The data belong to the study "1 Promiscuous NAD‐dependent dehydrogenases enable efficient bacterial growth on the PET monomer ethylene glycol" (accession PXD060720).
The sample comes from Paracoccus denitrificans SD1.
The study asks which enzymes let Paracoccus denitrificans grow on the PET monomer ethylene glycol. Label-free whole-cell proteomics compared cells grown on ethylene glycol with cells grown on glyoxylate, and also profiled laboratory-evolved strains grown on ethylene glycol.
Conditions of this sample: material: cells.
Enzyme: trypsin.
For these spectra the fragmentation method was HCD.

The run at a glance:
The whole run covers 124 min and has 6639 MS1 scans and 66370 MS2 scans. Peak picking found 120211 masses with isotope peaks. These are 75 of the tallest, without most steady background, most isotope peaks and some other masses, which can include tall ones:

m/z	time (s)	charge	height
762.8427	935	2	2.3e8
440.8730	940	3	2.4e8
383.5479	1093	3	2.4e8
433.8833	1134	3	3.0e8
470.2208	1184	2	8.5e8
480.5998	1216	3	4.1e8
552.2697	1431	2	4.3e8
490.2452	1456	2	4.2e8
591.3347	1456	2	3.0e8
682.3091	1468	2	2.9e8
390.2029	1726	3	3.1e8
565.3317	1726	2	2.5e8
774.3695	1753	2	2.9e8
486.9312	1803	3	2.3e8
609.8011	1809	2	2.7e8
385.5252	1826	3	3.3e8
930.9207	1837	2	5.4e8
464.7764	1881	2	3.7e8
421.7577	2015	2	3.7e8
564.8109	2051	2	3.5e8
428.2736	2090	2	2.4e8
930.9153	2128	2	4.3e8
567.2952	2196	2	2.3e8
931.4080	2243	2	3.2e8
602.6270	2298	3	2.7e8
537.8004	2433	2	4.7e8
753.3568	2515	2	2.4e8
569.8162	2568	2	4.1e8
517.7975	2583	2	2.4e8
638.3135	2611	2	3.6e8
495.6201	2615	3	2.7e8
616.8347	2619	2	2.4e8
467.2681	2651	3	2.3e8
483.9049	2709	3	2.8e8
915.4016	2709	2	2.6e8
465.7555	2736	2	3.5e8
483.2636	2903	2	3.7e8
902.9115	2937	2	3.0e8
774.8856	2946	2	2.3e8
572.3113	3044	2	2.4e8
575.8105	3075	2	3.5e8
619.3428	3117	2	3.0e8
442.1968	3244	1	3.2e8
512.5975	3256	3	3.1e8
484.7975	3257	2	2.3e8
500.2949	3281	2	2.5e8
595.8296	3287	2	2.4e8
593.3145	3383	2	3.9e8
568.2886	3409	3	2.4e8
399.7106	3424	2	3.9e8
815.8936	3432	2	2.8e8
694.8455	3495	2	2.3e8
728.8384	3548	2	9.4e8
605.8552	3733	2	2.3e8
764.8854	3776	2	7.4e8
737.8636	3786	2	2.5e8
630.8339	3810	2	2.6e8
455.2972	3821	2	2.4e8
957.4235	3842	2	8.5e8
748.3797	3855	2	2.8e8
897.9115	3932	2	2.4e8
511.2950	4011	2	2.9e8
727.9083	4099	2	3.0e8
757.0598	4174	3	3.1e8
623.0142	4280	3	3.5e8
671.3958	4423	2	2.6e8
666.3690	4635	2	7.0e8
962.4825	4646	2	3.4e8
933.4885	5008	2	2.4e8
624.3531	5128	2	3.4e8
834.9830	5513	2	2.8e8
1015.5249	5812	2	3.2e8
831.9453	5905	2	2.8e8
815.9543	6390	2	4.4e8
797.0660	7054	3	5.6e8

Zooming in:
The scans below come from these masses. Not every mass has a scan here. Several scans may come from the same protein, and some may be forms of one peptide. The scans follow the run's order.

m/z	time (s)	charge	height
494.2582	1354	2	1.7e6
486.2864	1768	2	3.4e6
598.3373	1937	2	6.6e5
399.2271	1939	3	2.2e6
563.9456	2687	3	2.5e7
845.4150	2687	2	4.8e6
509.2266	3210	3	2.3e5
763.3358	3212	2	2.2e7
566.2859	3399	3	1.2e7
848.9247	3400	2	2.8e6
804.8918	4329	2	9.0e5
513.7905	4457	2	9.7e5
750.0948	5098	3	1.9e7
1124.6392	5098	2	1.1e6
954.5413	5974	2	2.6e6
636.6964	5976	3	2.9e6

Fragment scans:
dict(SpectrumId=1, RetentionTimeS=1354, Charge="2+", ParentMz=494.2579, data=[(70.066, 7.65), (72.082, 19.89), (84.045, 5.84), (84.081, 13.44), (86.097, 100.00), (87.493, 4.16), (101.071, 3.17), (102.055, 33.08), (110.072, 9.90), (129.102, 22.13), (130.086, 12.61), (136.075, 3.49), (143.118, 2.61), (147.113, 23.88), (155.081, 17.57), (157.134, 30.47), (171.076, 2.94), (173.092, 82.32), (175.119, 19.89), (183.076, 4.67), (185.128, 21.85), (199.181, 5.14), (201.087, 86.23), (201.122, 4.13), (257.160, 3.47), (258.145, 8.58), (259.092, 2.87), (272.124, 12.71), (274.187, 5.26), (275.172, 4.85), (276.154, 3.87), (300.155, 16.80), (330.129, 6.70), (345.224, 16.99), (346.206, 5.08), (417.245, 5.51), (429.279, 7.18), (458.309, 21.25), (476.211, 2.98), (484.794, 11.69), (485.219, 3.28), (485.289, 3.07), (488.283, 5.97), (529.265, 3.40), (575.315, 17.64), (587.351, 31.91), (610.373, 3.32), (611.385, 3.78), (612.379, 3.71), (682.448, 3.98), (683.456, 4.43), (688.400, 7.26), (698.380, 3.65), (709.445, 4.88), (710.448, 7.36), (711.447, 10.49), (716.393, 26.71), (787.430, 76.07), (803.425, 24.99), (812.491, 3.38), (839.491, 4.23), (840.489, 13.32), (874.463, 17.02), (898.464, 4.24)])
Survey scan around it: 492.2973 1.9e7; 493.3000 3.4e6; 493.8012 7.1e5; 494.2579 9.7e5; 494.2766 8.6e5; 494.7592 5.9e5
Hits:
1. AEAEEIAVR	0.99
Source protein: Amino acid ABC transporter ATP-binding protein, PAAT family (Pden_4861, A1BBM7)
Annotation:
y1: 175.12
y2: 274.19
y3: 345.22
y4: 458.31
y5: 587.35
y6: 716.39
y7: 787.43
b2: 201.09
b3: 272.12
y2-NH3: 257.16
y6-H2O: 698.38
y8-H2O: 898.46
b2-H2O: 183.08
a2: 173.09
int(IA-CO): 157.13
int(IA): 185.13
int(EE): 259.09
int(EAE): 330.13
Imm-V: 72.08
Imm-E-H2O: 84.05
Imm-L/I: 86.10
Imm-E: 102.06

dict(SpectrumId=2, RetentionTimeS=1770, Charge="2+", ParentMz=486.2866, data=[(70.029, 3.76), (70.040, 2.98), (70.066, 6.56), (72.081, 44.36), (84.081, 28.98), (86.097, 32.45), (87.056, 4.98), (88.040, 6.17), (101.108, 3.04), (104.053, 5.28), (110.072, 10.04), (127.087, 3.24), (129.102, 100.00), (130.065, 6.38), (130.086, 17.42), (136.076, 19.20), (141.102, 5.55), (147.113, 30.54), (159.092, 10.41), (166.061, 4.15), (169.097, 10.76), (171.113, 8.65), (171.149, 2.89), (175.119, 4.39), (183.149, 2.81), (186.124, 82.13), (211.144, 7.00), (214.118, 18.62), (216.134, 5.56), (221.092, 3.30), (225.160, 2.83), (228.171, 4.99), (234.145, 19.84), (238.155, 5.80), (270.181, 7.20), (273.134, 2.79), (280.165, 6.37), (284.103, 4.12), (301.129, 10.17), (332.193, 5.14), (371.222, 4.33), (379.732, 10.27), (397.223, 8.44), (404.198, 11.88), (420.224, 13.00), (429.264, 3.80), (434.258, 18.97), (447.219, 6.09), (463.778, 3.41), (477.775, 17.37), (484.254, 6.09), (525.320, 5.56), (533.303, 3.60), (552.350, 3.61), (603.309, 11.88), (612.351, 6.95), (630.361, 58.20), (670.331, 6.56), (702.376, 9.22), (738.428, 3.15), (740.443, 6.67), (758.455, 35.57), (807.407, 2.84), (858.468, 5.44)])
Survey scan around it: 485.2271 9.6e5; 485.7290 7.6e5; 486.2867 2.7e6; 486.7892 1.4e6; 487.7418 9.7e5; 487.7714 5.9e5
Hits:
1. NVKPLWSK	0.70
2. NVKPIWSK	0.30
Leucine and isoleucine cannot be told apart here.
Source protein: Electron transfer flavoprotein-ubiquinone oxidoreductase (Pden_0425, A1AZ45)
Annotation (top candidate):
y1: 147.11
y2: 234.15
y3: 420.22
y4: 533.30
y5: 630.36
y6: 758.46
y6++: 379.73
y7++: 429.26
b2: 214.12
b5: 552.35
b6: 738.43
y1-H2O: 129.10
y1-NH3: 130.09
y2-H2O: 216.13
y5-H2O: 612.35
y6-H2O: 740.44
y6-NH3++: 371.22
a1: 87.06
a2: 186.12
prec-NH3++: 477.78
int(PL-CO): 183.15
int(PL): 211.14
int(VK): 228.17
int(PLW): 397.22
int(PLWS): 484.25
int(KPLW): 525.32
Imm-P: 70.07
Imm-V: 72.08
Imm-K-NH3: 84.08
Imm-L/I: 86.10
Imm-K: 101.11
Imm-W: 159.09

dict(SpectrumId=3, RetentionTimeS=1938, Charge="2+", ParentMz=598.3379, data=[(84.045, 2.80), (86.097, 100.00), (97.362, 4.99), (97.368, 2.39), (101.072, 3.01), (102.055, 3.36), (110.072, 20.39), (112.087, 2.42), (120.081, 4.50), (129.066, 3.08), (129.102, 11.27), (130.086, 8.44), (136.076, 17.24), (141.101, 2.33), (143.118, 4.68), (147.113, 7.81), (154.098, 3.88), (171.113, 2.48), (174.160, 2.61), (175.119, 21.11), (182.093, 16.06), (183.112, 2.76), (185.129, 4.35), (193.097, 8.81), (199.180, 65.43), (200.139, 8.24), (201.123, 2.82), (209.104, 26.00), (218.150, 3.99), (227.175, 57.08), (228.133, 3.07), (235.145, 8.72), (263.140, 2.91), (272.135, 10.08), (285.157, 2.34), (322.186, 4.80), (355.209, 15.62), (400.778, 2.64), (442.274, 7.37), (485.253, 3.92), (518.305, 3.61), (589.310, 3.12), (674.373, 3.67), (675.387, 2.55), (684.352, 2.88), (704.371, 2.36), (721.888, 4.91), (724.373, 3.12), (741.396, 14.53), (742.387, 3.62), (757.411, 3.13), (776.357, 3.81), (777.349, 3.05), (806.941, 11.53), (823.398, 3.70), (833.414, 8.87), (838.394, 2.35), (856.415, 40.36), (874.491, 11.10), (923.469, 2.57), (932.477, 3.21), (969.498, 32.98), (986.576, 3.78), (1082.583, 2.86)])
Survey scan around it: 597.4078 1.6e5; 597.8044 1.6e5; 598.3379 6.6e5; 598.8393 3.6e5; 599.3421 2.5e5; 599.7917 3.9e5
Hits:
1. ILIDGTEVHAK	0.99
Source protein: Amino acid ABC transporter ATP-binding protein, PAAT family (Pden_4861, A1BBM7)
Annotation:
y1: 147.11
y2: 218.15
y3: 355.21
y8: 856.42
y9: 969.50
y9++: 485.25
y10: 1082.58
b2: 227.18
y1-H2O: 129.10
y1-NH3: 130.09
y2-H2O: 200.14
y2-NH3: 201.12
a2: 199.18
int(HA): 209.10
Imm-E-H2O: 84.05
Imm-L/I: 86.10
Imm-E: 102.06
Imm-H: 110.07

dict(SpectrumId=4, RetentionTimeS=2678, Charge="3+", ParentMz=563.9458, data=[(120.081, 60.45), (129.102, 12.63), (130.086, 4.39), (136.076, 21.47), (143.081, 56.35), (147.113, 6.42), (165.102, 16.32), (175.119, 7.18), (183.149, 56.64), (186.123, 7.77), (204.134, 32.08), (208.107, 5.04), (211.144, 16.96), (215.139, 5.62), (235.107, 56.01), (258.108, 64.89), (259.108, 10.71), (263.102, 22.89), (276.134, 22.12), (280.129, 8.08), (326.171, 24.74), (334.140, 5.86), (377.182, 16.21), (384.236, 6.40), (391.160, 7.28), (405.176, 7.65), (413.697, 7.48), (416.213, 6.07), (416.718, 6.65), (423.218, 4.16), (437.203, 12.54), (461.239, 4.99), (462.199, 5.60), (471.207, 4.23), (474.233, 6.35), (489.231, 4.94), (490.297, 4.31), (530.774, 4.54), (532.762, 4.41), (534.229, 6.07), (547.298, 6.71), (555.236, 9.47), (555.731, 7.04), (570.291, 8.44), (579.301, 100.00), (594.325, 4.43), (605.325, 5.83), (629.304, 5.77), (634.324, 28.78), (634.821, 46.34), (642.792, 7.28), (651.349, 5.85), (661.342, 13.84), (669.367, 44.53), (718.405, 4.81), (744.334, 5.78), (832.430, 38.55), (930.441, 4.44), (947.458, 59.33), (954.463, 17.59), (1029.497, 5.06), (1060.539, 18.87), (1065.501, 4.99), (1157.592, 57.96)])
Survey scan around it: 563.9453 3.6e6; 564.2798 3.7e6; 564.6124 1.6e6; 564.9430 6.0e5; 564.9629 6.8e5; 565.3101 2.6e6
Hits:
1. AADFQPIDYPRPDGK	0.99
Source protein: Electron transfer flavoprotein-ubiquinone oxidoreductase (Pden_0425, A1AZ45)
Annotation:
y1: 147.11
y2: 204.13
y4: 416.21
y6: 669.37
y7: 832.43
y7++: 416.72
y8: 947.46
y8++: 474.23
y9: 1060.54
y9++: 530.77
y10: 1157.59
y10++: 579.30
b2: 143.08
b3: 258.11
b4: 405.18
y1-H2O: 129.10
y1-NH3: 130.09
y2-H2O: 186.12
y10-H2O++: 570.29
y11-H2O++: 634.32
y11-NH3++: 634.82
b11-NH3++: 629.30
a4: 377.18
int(PI-CO): 183.15
int(PI): 211.14
int(DF-CO): 235.11
int(DF): 263.10
int(FQ): 276.13
int(PID): 326.17
int(ADF): 334.14
int(DFQ): 391.16
int(ADFQ): 462.20
int(PIDY): 489.23
Imm-F: 120.08
Imm-Y: 136.08

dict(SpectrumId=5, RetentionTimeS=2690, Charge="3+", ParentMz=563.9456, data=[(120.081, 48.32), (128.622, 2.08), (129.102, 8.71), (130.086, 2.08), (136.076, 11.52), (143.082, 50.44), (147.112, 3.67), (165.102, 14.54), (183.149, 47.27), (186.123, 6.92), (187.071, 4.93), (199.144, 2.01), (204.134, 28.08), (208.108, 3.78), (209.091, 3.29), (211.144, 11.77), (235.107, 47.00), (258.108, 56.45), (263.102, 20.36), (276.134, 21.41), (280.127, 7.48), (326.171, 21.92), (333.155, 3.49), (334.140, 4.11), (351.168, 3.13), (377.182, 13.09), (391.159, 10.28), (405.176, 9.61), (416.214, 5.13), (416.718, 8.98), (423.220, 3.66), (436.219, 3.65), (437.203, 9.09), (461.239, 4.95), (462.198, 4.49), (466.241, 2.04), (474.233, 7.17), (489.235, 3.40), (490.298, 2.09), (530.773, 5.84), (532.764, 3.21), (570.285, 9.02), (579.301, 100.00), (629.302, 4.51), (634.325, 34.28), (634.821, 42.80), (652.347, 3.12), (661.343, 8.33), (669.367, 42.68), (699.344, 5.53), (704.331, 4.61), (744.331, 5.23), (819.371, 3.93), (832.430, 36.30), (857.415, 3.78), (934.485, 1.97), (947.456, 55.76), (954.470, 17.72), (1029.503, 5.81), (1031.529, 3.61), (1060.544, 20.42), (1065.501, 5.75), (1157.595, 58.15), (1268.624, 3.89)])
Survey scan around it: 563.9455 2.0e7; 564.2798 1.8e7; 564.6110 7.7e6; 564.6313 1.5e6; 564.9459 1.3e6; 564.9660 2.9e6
The same precursor as scan 4 and at about the same time. Shared peaks include scan 4's y7, y7++, y8, y8++, y9, y9++, y10 and y10++.
Hits:
1. AADFQPIDYPRPDGK	0.99
Source protein: Electron transfer flavoprotein-ubiquinone oxidoreductase (Pden_0425, A1AZ45)
Annotation:
y1: 147.11
y2: 204.13
y4: 416.21
y6: 669.37
y7: 832.43
y7++: 416.72
y8: 947.46
y8++: 474.23
y9: 1060.54
y9++: 530.77
y10: 1157.60
y10++: 579.30
b2: 143.08
b3: 258.11
b4: 405.18
y1-H2O: 129.10
y1-NH3: 130.09
y2-H2O: 186.12
y6-NH3: 652.35
y11-NH3: 1268.62
y11-H2O++: 634.33
y11-NH3++: 634.82
b11-NH3++: 629.30
a4: 377.18
int(PI-CO): 183.15
int(AD): 187.07
int(PI): 211.14
int(DF-CO): 235.11
int(DF): 263.10
int(FQ): 276.13
int(PID): 326.17
int(ADF): 334.14
int(DFQ): 391.16
int(ADFQ): 462.20
int(PRPD): 466.24
int(PIDY): 489.24
Imm-F: 120.08
Imm-Y: 136.08

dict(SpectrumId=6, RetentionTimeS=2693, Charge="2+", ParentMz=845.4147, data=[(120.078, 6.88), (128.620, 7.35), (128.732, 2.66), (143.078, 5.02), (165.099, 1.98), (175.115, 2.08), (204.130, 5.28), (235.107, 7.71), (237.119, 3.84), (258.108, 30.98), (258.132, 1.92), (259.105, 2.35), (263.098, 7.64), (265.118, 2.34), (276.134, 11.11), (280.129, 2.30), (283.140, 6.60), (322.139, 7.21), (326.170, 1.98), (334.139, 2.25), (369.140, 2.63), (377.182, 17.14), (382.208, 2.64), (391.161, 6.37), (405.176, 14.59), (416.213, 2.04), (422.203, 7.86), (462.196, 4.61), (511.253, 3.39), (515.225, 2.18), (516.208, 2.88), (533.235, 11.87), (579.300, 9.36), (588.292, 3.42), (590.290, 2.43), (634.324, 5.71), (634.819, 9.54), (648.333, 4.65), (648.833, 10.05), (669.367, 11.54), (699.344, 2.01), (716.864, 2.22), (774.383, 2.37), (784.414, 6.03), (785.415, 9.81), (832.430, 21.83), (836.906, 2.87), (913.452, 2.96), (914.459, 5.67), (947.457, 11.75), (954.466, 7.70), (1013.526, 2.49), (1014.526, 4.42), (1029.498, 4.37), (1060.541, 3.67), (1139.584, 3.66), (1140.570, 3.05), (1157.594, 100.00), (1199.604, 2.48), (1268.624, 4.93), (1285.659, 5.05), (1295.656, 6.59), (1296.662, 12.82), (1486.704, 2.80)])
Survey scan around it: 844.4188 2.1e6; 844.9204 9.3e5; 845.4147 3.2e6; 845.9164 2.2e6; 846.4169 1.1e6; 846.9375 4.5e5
Same neutral mass as scan 5, in a different charge state and at about the same time. Recurring here: that scan's b4, y4, y6, y7, y8, y9, y10 and y10++.
Hits:
1. AADFQPIDYPRPDGK	0.99
Source protein: Electron transfer flavoprotein-ubiquinone oxidoreductase (Pden_0425, A1AZ45)
Annotation:
y4: 416.21
y6: 669.37
y7: 832.43
y8: 947.46
y9: 1060.54
y10: 1157.59
y10++: 579.30
y11: 1285.66
y12++: 716.86
y13++: 774.38
b3: 258.11
b4: 405.18
b5: 533.24
b13: 1486.70
y10-H2O: 1139.58
y10-NH3: 1140.57
y11-NH3: 1268.62
y11-H2O++: 634.32
y11-NH3++: 634.82
b5-H2O: 515.23
b5-NH3: 516.21
a4: 377.18
prec-NH3++: 836.91
int(FQ): 276.13
int(PID): 326.17
int(ADF): 334.14
int(DFQ): 391.16
int(ADFQ): 462.20

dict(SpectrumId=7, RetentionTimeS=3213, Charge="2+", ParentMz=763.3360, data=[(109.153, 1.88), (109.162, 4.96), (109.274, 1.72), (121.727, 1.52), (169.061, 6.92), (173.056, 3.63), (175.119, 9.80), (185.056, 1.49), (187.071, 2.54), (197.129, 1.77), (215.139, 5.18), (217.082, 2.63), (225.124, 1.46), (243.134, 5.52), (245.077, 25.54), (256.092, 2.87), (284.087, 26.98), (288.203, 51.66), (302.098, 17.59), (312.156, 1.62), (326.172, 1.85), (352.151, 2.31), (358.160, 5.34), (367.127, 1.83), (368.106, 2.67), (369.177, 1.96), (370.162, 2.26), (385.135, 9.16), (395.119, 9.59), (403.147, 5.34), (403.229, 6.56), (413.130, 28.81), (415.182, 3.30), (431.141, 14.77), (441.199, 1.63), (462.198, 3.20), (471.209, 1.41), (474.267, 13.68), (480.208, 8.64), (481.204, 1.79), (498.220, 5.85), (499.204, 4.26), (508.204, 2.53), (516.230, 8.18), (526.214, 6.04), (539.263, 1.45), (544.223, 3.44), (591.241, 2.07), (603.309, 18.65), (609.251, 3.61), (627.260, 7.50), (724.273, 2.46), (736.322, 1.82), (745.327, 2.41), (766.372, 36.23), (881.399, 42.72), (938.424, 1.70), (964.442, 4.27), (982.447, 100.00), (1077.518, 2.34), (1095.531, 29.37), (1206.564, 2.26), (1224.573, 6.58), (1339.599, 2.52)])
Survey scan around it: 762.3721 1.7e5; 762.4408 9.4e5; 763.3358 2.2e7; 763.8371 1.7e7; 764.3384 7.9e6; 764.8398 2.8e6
Hits:
1. EGDELTDYEADLR	0.99
Source protein: Electron transfer flavoprotein-ubiquinone oxidoreductase (Pden_0425, A1AZ45)
Annotation:
y1: 175.12
y2: 288.20
y3: 403.23
y4: 474.27
y5: 603.31
y6: 766.37
y7: 881.40
y7++: 441.20
y8: 982.45
y9: 1095.53
y10: 1224.57
y11: 1339.60
b2: 187.07
b3: 302.10
b4: 431.14
b5: 544.22
y8-H2O: 964.44
y9-H2O: 1077.52
y9-H2O++: 539.26
y10-H2O: 1206.56
b2-H2O: 169.06
b3-H2O: 284.09
b4-H2O: 413.13
b5-H2O: 526.21
b6-H2O: 627.26
a4: 403.15
a5: 516.23
int(GD): 173.06
int(LT-H2O): 197.13
int(LT): 215.14
int(TD): 217.08
int(EL-H2O): 225.12
int(EL): 243.13
int(DE): 245.08
int(DEL): 358.16
int(GDEL): 415.18

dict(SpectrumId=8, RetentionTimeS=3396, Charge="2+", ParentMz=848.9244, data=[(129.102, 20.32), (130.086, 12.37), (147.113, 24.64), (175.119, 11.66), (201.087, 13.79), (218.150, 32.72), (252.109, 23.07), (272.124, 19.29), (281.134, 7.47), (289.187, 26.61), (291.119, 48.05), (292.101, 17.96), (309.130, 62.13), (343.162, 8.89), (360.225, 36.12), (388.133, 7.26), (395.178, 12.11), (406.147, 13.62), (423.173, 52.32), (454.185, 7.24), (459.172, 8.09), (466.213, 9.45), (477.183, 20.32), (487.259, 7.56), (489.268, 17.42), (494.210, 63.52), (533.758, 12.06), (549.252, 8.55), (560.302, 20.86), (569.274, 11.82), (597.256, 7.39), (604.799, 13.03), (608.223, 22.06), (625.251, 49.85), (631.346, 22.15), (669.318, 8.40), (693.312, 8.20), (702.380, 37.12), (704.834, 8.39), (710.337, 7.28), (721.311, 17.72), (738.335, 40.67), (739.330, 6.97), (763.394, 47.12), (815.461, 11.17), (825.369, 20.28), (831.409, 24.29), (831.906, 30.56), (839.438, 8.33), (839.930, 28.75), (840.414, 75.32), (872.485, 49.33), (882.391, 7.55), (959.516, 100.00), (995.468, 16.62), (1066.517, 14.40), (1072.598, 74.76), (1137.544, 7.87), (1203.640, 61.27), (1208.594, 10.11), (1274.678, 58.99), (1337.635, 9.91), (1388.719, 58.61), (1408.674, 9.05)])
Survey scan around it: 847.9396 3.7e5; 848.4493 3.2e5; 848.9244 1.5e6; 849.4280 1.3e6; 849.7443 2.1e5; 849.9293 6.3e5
Hits:
1. GNHNAMLSGIAAAEAAAK	0.99
Source protein: Electron transfer flavoprotein-ubiquinone oxidoreductase (Pden_0425, A1AZ45)
Annotation:
y1: 147.11
y2: 218.15
y3: 289.19
y4: 360.23
y5: 489.27
y6: 560.30
y7: 631.35
y8: 702.38
y9: 815.46
y10: 872.49
y11: 959.52
y12: 1072.60
y13: 1203.64
y14: 1274.68
y15: 1388.72
y16++: 763.39
b3: 309.13
b4: 423.17
b5: 494.21
b6: 625.25
b7: 738.34
b8: 825.37
b9: 882.39
b10: 995.47
b11: 1066.52
b11++: 533.76
b12: 1137.54
b12++: 569.27
b13: 1208.59
b13++: 604.80
b14: 1337.64
b14++: 669.32
b15: 1408.67
b15++: 704.83
y1-H2O: 129.10
y1-NH3: 130.09
b3-H2O: 291.12
b3-NH3: 292.10
b4-NH3: 406.15
b5-NH3: 477.18
b6-NH3: 608.22
b7-NH3: 721.31
a3: 281.13
a4: 395.18
a5: 466.21
a6: 597.26
a7: 710.34
prec-H2O++: 839.93
prec-NH3++: 840.41
int(AE): 201.09
int(NH): 252.11
int(AAE): 272.12
int(AAAE): 343.16
int(HNAM): 454.19

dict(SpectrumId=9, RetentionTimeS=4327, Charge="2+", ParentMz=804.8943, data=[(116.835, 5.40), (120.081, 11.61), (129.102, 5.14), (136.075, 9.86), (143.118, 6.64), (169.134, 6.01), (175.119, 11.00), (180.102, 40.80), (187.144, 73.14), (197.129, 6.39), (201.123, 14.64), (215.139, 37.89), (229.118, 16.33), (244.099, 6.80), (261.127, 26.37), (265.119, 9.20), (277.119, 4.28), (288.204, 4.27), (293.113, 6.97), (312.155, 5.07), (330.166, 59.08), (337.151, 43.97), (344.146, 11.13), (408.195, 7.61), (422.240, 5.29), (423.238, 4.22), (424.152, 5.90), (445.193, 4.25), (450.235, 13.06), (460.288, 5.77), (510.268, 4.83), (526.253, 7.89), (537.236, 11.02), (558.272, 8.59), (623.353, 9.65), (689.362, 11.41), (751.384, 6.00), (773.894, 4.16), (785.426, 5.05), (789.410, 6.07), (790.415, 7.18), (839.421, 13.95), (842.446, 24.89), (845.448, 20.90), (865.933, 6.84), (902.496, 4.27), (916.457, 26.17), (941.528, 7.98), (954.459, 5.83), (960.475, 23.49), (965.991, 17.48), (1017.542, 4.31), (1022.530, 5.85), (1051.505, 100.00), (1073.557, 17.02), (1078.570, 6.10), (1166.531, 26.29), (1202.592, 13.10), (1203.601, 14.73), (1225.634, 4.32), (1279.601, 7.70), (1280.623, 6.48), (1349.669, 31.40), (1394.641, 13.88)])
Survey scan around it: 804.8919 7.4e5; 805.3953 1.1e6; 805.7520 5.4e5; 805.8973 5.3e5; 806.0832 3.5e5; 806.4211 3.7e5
Hits:
1. TLDLDPDTDLSFTR	0.99
Source protein: Activator of Hsp90 ATPase 1 family protein (Pden_1215, A1B1C6)
Annotation:
y1: 175.12
y3: 423.24
y4: 510.27
y5: 623.35
y7: 839.42
y8: 954.46
y9: 1051.51
y9++: 526.25
y10: 1166.53
y11: 1279.60
y12: 1394.64
b2: 215.14
b3: 330.17
b5: 558.27
b2-H2O: 197.13
b3-H2O: 312.16
a2: 187.14
int(LS): 201.12
int(LD): 229.12
int(DLD): 344.15
int(DTDL): 445.19
Imm-F: 120.08

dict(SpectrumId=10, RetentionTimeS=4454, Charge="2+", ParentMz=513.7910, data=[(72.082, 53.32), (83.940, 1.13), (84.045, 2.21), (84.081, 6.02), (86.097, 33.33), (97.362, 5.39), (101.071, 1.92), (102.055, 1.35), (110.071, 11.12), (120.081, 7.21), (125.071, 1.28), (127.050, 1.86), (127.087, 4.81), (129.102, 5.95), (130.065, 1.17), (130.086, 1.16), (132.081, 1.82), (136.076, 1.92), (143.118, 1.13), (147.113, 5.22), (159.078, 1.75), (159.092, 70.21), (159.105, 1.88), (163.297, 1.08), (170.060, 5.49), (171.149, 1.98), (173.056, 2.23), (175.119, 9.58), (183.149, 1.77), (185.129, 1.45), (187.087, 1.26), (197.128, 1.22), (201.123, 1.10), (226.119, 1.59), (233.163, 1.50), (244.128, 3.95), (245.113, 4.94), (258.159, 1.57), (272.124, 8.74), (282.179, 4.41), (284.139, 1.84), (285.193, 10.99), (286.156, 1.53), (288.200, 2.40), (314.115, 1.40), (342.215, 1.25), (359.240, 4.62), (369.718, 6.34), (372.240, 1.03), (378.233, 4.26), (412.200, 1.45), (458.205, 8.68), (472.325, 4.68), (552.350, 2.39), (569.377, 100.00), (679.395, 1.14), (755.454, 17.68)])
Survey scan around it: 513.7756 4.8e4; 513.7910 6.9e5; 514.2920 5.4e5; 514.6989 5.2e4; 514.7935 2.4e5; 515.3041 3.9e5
Hits:
1. GDVWPLALR	0.99
Source protein: EamA domain-containing protein (Pden_0751, A1B019)
Annotation:
y1: 175.12
y2: 288.20
y3: 359.24
y4: 472.33
y5: 569.38
y5++: 285.19
y6: 755.45
y6++: 378.23
b2: 173.06
b3: 272.12
b4: 458.21
y3-NH3: 342.22
y5-NH3: 552.35
y6-NH3++: 369.72
a3: 244.13
int(LA): 185.13
int(VW-CO): 258.16
int(PLA): 282.18
int(WP): 284.14
int(VW): 286.16
Imm-V: 72.08
Imm-L/I: 86.10
Imm-W: 159.09

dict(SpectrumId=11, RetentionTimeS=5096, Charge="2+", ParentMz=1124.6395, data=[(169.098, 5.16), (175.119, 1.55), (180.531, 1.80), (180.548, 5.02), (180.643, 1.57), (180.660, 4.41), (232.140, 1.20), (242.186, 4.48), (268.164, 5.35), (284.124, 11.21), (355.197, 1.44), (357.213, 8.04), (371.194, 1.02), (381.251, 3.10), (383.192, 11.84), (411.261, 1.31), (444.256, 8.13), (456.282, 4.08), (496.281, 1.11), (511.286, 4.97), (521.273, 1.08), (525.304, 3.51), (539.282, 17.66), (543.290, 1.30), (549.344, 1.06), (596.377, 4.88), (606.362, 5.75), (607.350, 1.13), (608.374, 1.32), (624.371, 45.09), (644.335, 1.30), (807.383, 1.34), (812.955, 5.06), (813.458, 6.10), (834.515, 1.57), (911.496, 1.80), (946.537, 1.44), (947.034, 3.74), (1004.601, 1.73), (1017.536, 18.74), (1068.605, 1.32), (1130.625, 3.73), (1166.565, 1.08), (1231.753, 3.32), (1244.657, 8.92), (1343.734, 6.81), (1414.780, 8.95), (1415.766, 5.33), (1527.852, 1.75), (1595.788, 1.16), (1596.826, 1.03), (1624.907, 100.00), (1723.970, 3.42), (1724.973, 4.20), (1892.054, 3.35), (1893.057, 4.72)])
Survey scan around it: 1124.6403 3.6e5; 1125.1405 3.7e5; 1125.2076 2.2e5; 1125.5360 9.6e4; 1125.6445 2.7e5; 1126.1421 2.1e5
Hits:
1. LKDPAVPIAVNLPLYAEPATR	0.99
Source protein: Electron transfer flavoprotein-ubiquinone oxidoreductase (Pden_0425, A1AZ45)
Annotation:
y1: 175.12
y4: 444.26
y6: 644.34
y9: 1017.54
y10: 1130.63
y11: 1244.66
y12: 1343.73
y13: 1414.78
y14: 1527.85
y15: 1624.91
y15++: 812.96
y16: 1723.97
y18: 1892.05
y18++: 946.54
b2: 242.19
b3: 357.21
b5: 525.30
b6: 624.37
b8: 834.52
b12: 1231.75
b6-H2O: 606.36
b6-NH3: 607.35
a6: 596.38
int(PA): 169.10
int(PAV): 268.16
int(DPA): 284.12
int(AVPI): 381.25
int(DPAV): 383.19
int(PIAVNL): 608.37
y15++ iso1: 813.46
y16 iso1: 1724.97
y18 iso1: 1893.06

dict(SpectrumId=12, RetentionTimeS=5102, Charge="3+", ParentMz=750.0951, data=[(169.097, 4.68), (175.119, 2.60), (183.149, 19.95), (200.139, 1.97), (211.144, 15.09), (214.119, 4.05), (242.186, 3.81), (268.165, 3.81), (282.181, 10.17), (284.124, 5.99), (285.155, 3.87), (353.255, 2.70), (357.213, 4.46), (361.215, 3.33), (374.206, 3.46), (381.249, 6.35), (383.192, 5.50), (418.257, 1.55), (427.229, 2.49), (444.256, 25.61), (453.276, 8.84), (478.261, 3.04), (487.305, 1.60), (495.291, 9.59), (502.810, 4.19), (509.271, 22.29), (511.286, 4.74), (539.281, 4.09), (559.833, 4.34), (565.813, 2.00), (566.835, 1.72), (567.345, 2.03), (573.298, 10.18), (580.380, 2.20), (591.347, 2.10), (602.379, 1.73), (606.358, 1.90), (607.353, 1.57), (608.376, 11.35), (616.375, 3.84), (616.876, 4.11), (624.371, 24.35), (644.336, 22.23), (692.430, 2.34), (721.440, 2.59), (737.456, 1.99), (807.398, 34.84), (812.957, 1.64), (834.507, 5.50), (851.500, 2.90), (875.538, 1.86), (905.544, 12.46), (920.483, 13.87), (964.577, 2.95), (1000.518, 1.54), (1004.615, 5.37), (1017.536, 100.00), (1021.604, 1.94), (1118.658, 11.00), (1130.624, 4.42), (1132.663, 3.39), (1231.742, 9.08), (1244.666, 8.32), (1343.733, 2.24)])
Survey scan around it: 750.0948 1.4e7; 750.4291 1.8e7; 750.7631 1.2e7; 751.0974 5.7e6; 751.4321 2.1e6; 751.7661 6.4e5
The same neutral mass as scan 11, in a different charge state and at about the same time. Recurring here: scan 11's y1, y4, y6, y9, y10, y11, y12 and y15++.
Hits:
1. LKDPAVPIAVNLPLYAEPATR	0.99
Source protein: Electron transfer flavoprotein-ubiquinone oxidoreductase (Pden_0425, A1AZ45)
Annotation:
y1: 175.12
y4: 444.26
y5: 573.30
y6: 644.34
y7: 807.40
y8: 920.48
y9: 1017.54
y9++: 509.27
y10: 1130.62
y10++: 565.81
y11: 1244.67
y12: 1343.73
y15++: 812.96
b2: 242.19
b3: 357.21
b6: 624.37
b7++: 361.22
b8: 834.51
b9: 905.54
b9++: 453.28
b10: 1004.62
b10++: 502.81
b11: 1118.66
b11++: 559.83
b12: 1231.74
b12++: 616.38
b14++: 721.44
y4-NH3: 427.23
y4-NH3++: 214.12
y9-NH3: 1000.52
b6-H2O: 606.36
int(PA): 169.10
int(PI-CO): 183.15
int(PI): 211.14
int(PAV): 268.17
int(PIA): 282.18
int(DPA): 284.12
int(AVN): 285.16
int(PLY): 374.21
int(AVPI): 381.25
int(DPAV): 383.19
int(PIAVN): 495.29
int(PIAVNL): 608.38
b12++ iso1: 616.88

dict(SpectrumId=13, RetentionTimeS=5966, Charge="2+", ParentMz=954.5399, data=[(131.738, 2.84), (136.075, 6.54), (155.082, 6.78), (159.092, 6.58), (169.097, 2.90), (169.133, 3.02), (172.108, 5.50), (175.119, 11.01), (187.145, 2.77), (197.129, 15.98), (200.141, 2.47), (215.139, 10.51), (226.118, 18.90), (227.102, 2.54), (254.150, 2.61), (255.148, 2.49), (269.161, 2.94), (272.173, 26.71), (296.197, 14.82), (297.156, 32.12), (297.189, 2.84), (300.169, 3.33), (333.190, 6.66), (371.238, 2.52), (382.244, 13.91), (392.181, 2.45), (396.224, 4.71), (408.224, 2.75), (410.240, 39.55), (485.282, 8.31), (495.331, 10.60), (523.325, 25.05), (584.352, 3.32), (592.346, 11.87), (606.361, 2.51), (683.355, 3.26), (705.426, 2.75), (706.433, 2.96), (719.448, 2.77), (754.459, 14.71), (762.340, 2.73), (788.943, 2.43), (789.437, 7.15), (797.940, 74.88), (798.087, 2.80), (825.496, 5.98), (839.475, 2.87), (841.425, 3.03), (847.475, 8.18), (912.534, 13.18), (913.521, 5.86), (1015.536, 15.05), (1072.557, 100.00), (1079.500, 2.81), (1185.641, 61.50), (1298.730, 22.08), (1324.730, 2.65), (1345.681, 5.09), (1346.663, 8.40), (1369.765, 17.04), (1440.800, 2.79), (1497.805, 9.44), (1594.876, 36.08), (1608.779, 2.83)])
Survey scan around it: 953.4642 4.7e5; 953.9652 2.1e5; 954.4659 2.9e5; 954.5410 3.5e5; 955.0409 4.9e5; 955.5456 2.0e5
Hits:
1. LTVPGAALLGCSAGLVNVPR	0.90
Source protein: Electron transfer flavoprotein-ubiquinone oxidoreductase (Pden_0425, A1AZ45)
Annotation:
y1: 175.12
y2: 272.17
y3: 371.24
y4: 485.28
y5: 584.35
y7: 754.46
y8: 825.50
y9: 912.53
y10: 1015.54
y11: 1072.56
y12: 1185.64
y13: 1298.73
y14: 1369.77
y15: 1440.80
y17: 1594.88
y17++: 797.94
y18++: 847.48
b2: 215.14
b15: 1324.73
y2-NH3: 255.15
y17-H2O++: 788.94
b2-H2O: 197.13
b3-H2O: 296.20
b7-H2O: 592.35
b8-H2O: 705.43
a2: 187.15
int(PG): 155.08
int(PGA): 226.12
int(VPG): 254.15
int(PGAA): 297.16
int(VNVP): 410.24
int(PGAALL): 523.33

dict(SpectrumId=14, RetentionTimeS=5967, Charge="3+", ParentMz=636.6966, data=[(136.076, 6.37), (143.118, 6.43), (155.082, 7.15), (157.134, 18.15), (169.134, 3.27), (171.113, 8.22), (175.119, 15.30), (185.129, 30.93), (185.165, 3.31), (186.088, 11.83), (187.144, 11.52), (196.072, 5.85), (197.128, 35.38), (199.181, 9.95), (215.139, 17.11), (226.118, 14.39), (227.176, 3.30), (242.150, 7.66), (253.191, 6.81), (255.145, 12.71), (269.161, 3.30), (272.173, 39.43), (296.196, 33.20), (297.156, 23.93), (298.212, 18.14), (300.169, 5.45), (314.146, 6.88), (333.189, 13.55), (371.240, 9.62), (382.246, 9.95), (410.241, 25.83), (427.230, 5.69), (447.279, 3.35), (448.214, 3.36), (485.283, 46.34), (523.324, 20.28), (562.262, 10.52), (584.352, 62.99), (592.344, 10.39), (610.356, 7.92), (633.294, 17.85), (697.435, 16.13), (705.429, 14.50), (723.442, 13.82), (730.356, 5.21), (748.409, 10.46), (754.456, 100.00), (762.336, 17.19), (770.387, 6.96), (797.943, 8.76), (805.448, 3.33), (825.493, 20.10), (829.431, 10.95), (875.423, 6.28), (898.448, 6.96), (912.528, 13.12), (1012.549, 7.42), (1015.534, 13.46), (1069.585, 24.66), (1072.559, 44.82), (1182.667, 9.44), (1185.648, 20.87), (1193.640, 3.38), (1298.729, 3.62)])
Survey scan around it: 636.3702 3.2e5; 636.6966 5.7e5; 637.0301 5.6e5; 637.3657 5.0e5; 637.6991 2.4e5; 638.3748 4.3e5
The same neutral mass as scan 13, at another charge and at about the same time. Shared peaks include scan 13's y7, y8, y9, y10, y11, y12, y13 and y17++.
Hits:
1. LTVPGAALLGCSAGLVNVPR	0.90
Source protein: Electron transfer flavoprotein-ubiquinone oxidoreductase (Pden_0425, A1AZ45)
Annotation:
y1: 175.12
y2: 272.17
y3: 371.24
y4: 485.28
y5: 584.35
y6: 697.44
y7: 754.46
y8: 825.49
y9: 912.53
y10: 1015.53
y11: 1072.56
y12: 1185.65
y13: 1298.73
y17++: 797.94
b2: 215.14
b7: 610.36
b8: 723.44
y2-NH3: 255.15
b2-H2O: 197.13
b3-H2O: 296.20
b7-H2O: 592.34
b8-H2O: 705.43
b14-H2O: 1193.64
a2: 187.14
int(LG-CO): 143.12
int(PG): 155.08
int(AL-CO): 157.13
int(LG): 171.11
int(AL): 185.13
int(LL-CO): 199.18
int(PGA): 226.12
int(LL): 227.18
int(AGL): 242.15
int(PGAA): 297.16
int(ALL): 298.21
int(VNVP): 410.24
int(PGAALL): 523.32

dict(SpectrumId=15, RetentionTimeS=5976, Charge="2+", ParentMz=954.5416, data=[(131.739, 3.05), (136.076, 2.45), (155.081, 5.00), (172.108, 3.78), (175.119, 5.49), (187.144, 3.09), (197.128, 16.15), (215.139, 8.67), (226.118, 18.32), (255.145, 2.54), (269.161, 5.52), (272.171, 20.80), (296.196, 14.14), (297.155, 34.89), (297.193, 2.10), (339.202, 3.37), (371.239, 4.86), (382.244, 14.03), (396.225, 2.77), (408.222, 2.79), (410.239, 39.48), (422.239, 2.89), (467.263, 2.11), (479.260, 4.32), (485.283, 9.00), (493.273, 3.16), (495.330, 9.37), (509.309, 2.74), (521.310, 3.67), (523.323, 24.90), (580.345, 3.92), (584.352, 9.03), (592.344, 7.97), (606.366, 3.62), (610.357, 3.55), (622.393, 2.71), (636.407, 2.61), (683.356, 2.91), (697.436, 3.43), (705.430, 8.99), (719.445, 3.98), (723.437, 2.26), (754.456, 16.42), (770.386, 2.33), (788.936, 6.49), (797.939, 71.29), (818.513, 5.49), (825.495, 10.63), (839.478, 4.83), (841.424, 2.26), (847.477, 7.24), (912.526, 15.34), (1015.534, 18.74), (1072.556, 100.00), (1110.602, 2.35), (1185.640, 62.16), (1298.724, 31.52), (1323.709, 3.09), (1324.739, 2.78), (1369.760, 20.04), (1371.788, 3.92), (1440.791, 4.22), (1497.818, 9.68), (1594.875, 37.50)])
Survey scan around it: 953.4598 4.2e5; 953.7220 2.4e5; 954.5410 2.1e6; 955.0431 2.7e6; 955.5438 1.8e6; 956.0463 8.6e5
The same neutral mass as scan 14, at another charge and at about the same time. Recurring here: scan 14's y7, y8, y9, y10, y11, y12, y13 and y17++.
Hits:
1. LTVPGAALLGCSAGLVNVPR	0.90
Source protein: Electron transfer flavoprotein-ubiquinone oxidoreductase (Pden_0425, A1AZ45)
Annotation:
y1: 175.12
y2: 272.17
y3: 371.24
y4: 485.28
y5: 584.35
y6: 697.44
y7: 754.46
y8: 825.50
y9: 912.53
y10: 1015.53
y11: 1072.56
y12: 1185.64
y13: 1298.72
y14: 1369.76
y15: 1440.79
y16: 1497.82
y17: 1594.88
y17++: 797.94
y18++: 847.48
b2: 215.14
b7: 610.36
b8: 723.44
b15: 1324.74
y2-NH3: 255.15
y17-H2O++: 788.94
b2-H2O: 197.13
b3-H2O: 296.20
b6-H2O: 521.31
b7-H2O: 592.34
b8-H2O: 705.43
b9-H2O: 818.51
a2: 187.14
int(PG): 155.08
int(PGA): 226.12
int(PGAA): 297.16
int(VNVP): 410.24
int(PGAALL): 523.32

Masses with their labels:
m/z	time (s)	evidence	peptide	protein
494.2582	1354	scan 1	AEAEEIAVR	Amino acid ABC transporter ATP-binding protein, PAAT family (A1BBM7)
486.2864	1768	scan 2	NVKPLWSK (I or L uncertain)	Electron transfer flavoprotein-ubiquinone oxidoreductase (A1AZ45)
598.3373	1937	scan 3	ILIDGTEVHAK	Amino acid ABC transporter ATP-binding protein, PAAT family (A1BBM7)
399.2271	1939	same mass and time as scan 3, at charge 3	ILIDGTEVHAK	Amino acid ABC transporter ATP-binding protein, PAAT family (A1BBM7)
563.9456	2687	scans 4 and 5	AADFQPIDYPRPDGK	Electron transfer flavoprotein-ubiquinone oxidoreductase (A1AZ45)
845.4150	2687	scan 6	AADFQPIDYPRPDGK	Electron transfer flavoprotein-ubiquinone oxidoreductase (A1AZ45)
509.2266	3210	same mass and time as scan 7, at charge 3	EGDELTDYEADLR	Electron transfer flavoprotein-ubiquinone oxidoreductase (A1AZ45)
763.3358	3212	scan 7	EGDELTDYEADLR	Electron transfer flavoprotein-ubiquinone oxidoreductase (A1AZ45)
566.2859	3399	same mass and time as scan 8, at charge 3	GNHNAMLSGIAAAEAAAK	Electron transfer flavoprotein-ubiquinone oxidoreductase (A1AZ45)
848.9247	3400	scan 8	GNHNAMLSGIAAAEAAAK	Electron transfer flavoprotein-ubiquinone oxidoreductase (A1AZ45)
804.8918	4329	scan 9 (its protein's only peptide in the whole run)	TLDLDPDTDLSFTR	Activator of Hsp90 ATPase 1 family protein (A1B1C6) (rests on one peptide)
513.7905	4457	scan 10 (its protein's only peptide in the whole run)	GDVWPLALR	EamA domain-containing protein (A1B019) (rests on one peptide)
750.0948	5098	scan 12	LKDPAVPIAVNLPLYAEPATR	Electron transfer flavoprotein-ubiquinone oxidoreductase (A1AZ45)
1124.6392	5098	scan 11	LKDPAVPIAVNLPLYAEPATR	Electron transfer flavoprotein-ubiquinone oxidoreductase (A1AZ45)
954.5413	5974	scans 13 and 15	LTVPGAALLGCSAGLVNVPR	Electron transfer flavoprotein-ubiquinone oxidoreductase (A1AZ45)
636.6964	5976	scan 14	LTVPGAALLGCSAGLVNVPR	Electron transfer flavoprotein-ubiquinone oxidoreductase (A1AZ45)

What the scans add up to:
- Scans 1 and 3: 2 peptides of Amino acid ABC transporter ATP-binding protein, PAAT family (Pden_4861, A1BBM7). These scans cover residues 58-68 and 111-119 of its 241 residues.
- Scans 2, 4, 5, 6, 7, 8, 11, 12, 13, 14 and 15: 6 peptides of Electron transfer flavoprotein-ubiquinone oxidoreductase (Pden_0425, A1AZ45). These scans cover residues 313-332, 335-352, 359-371, 384-391, 432-446 and 472-492 of its 548 residues.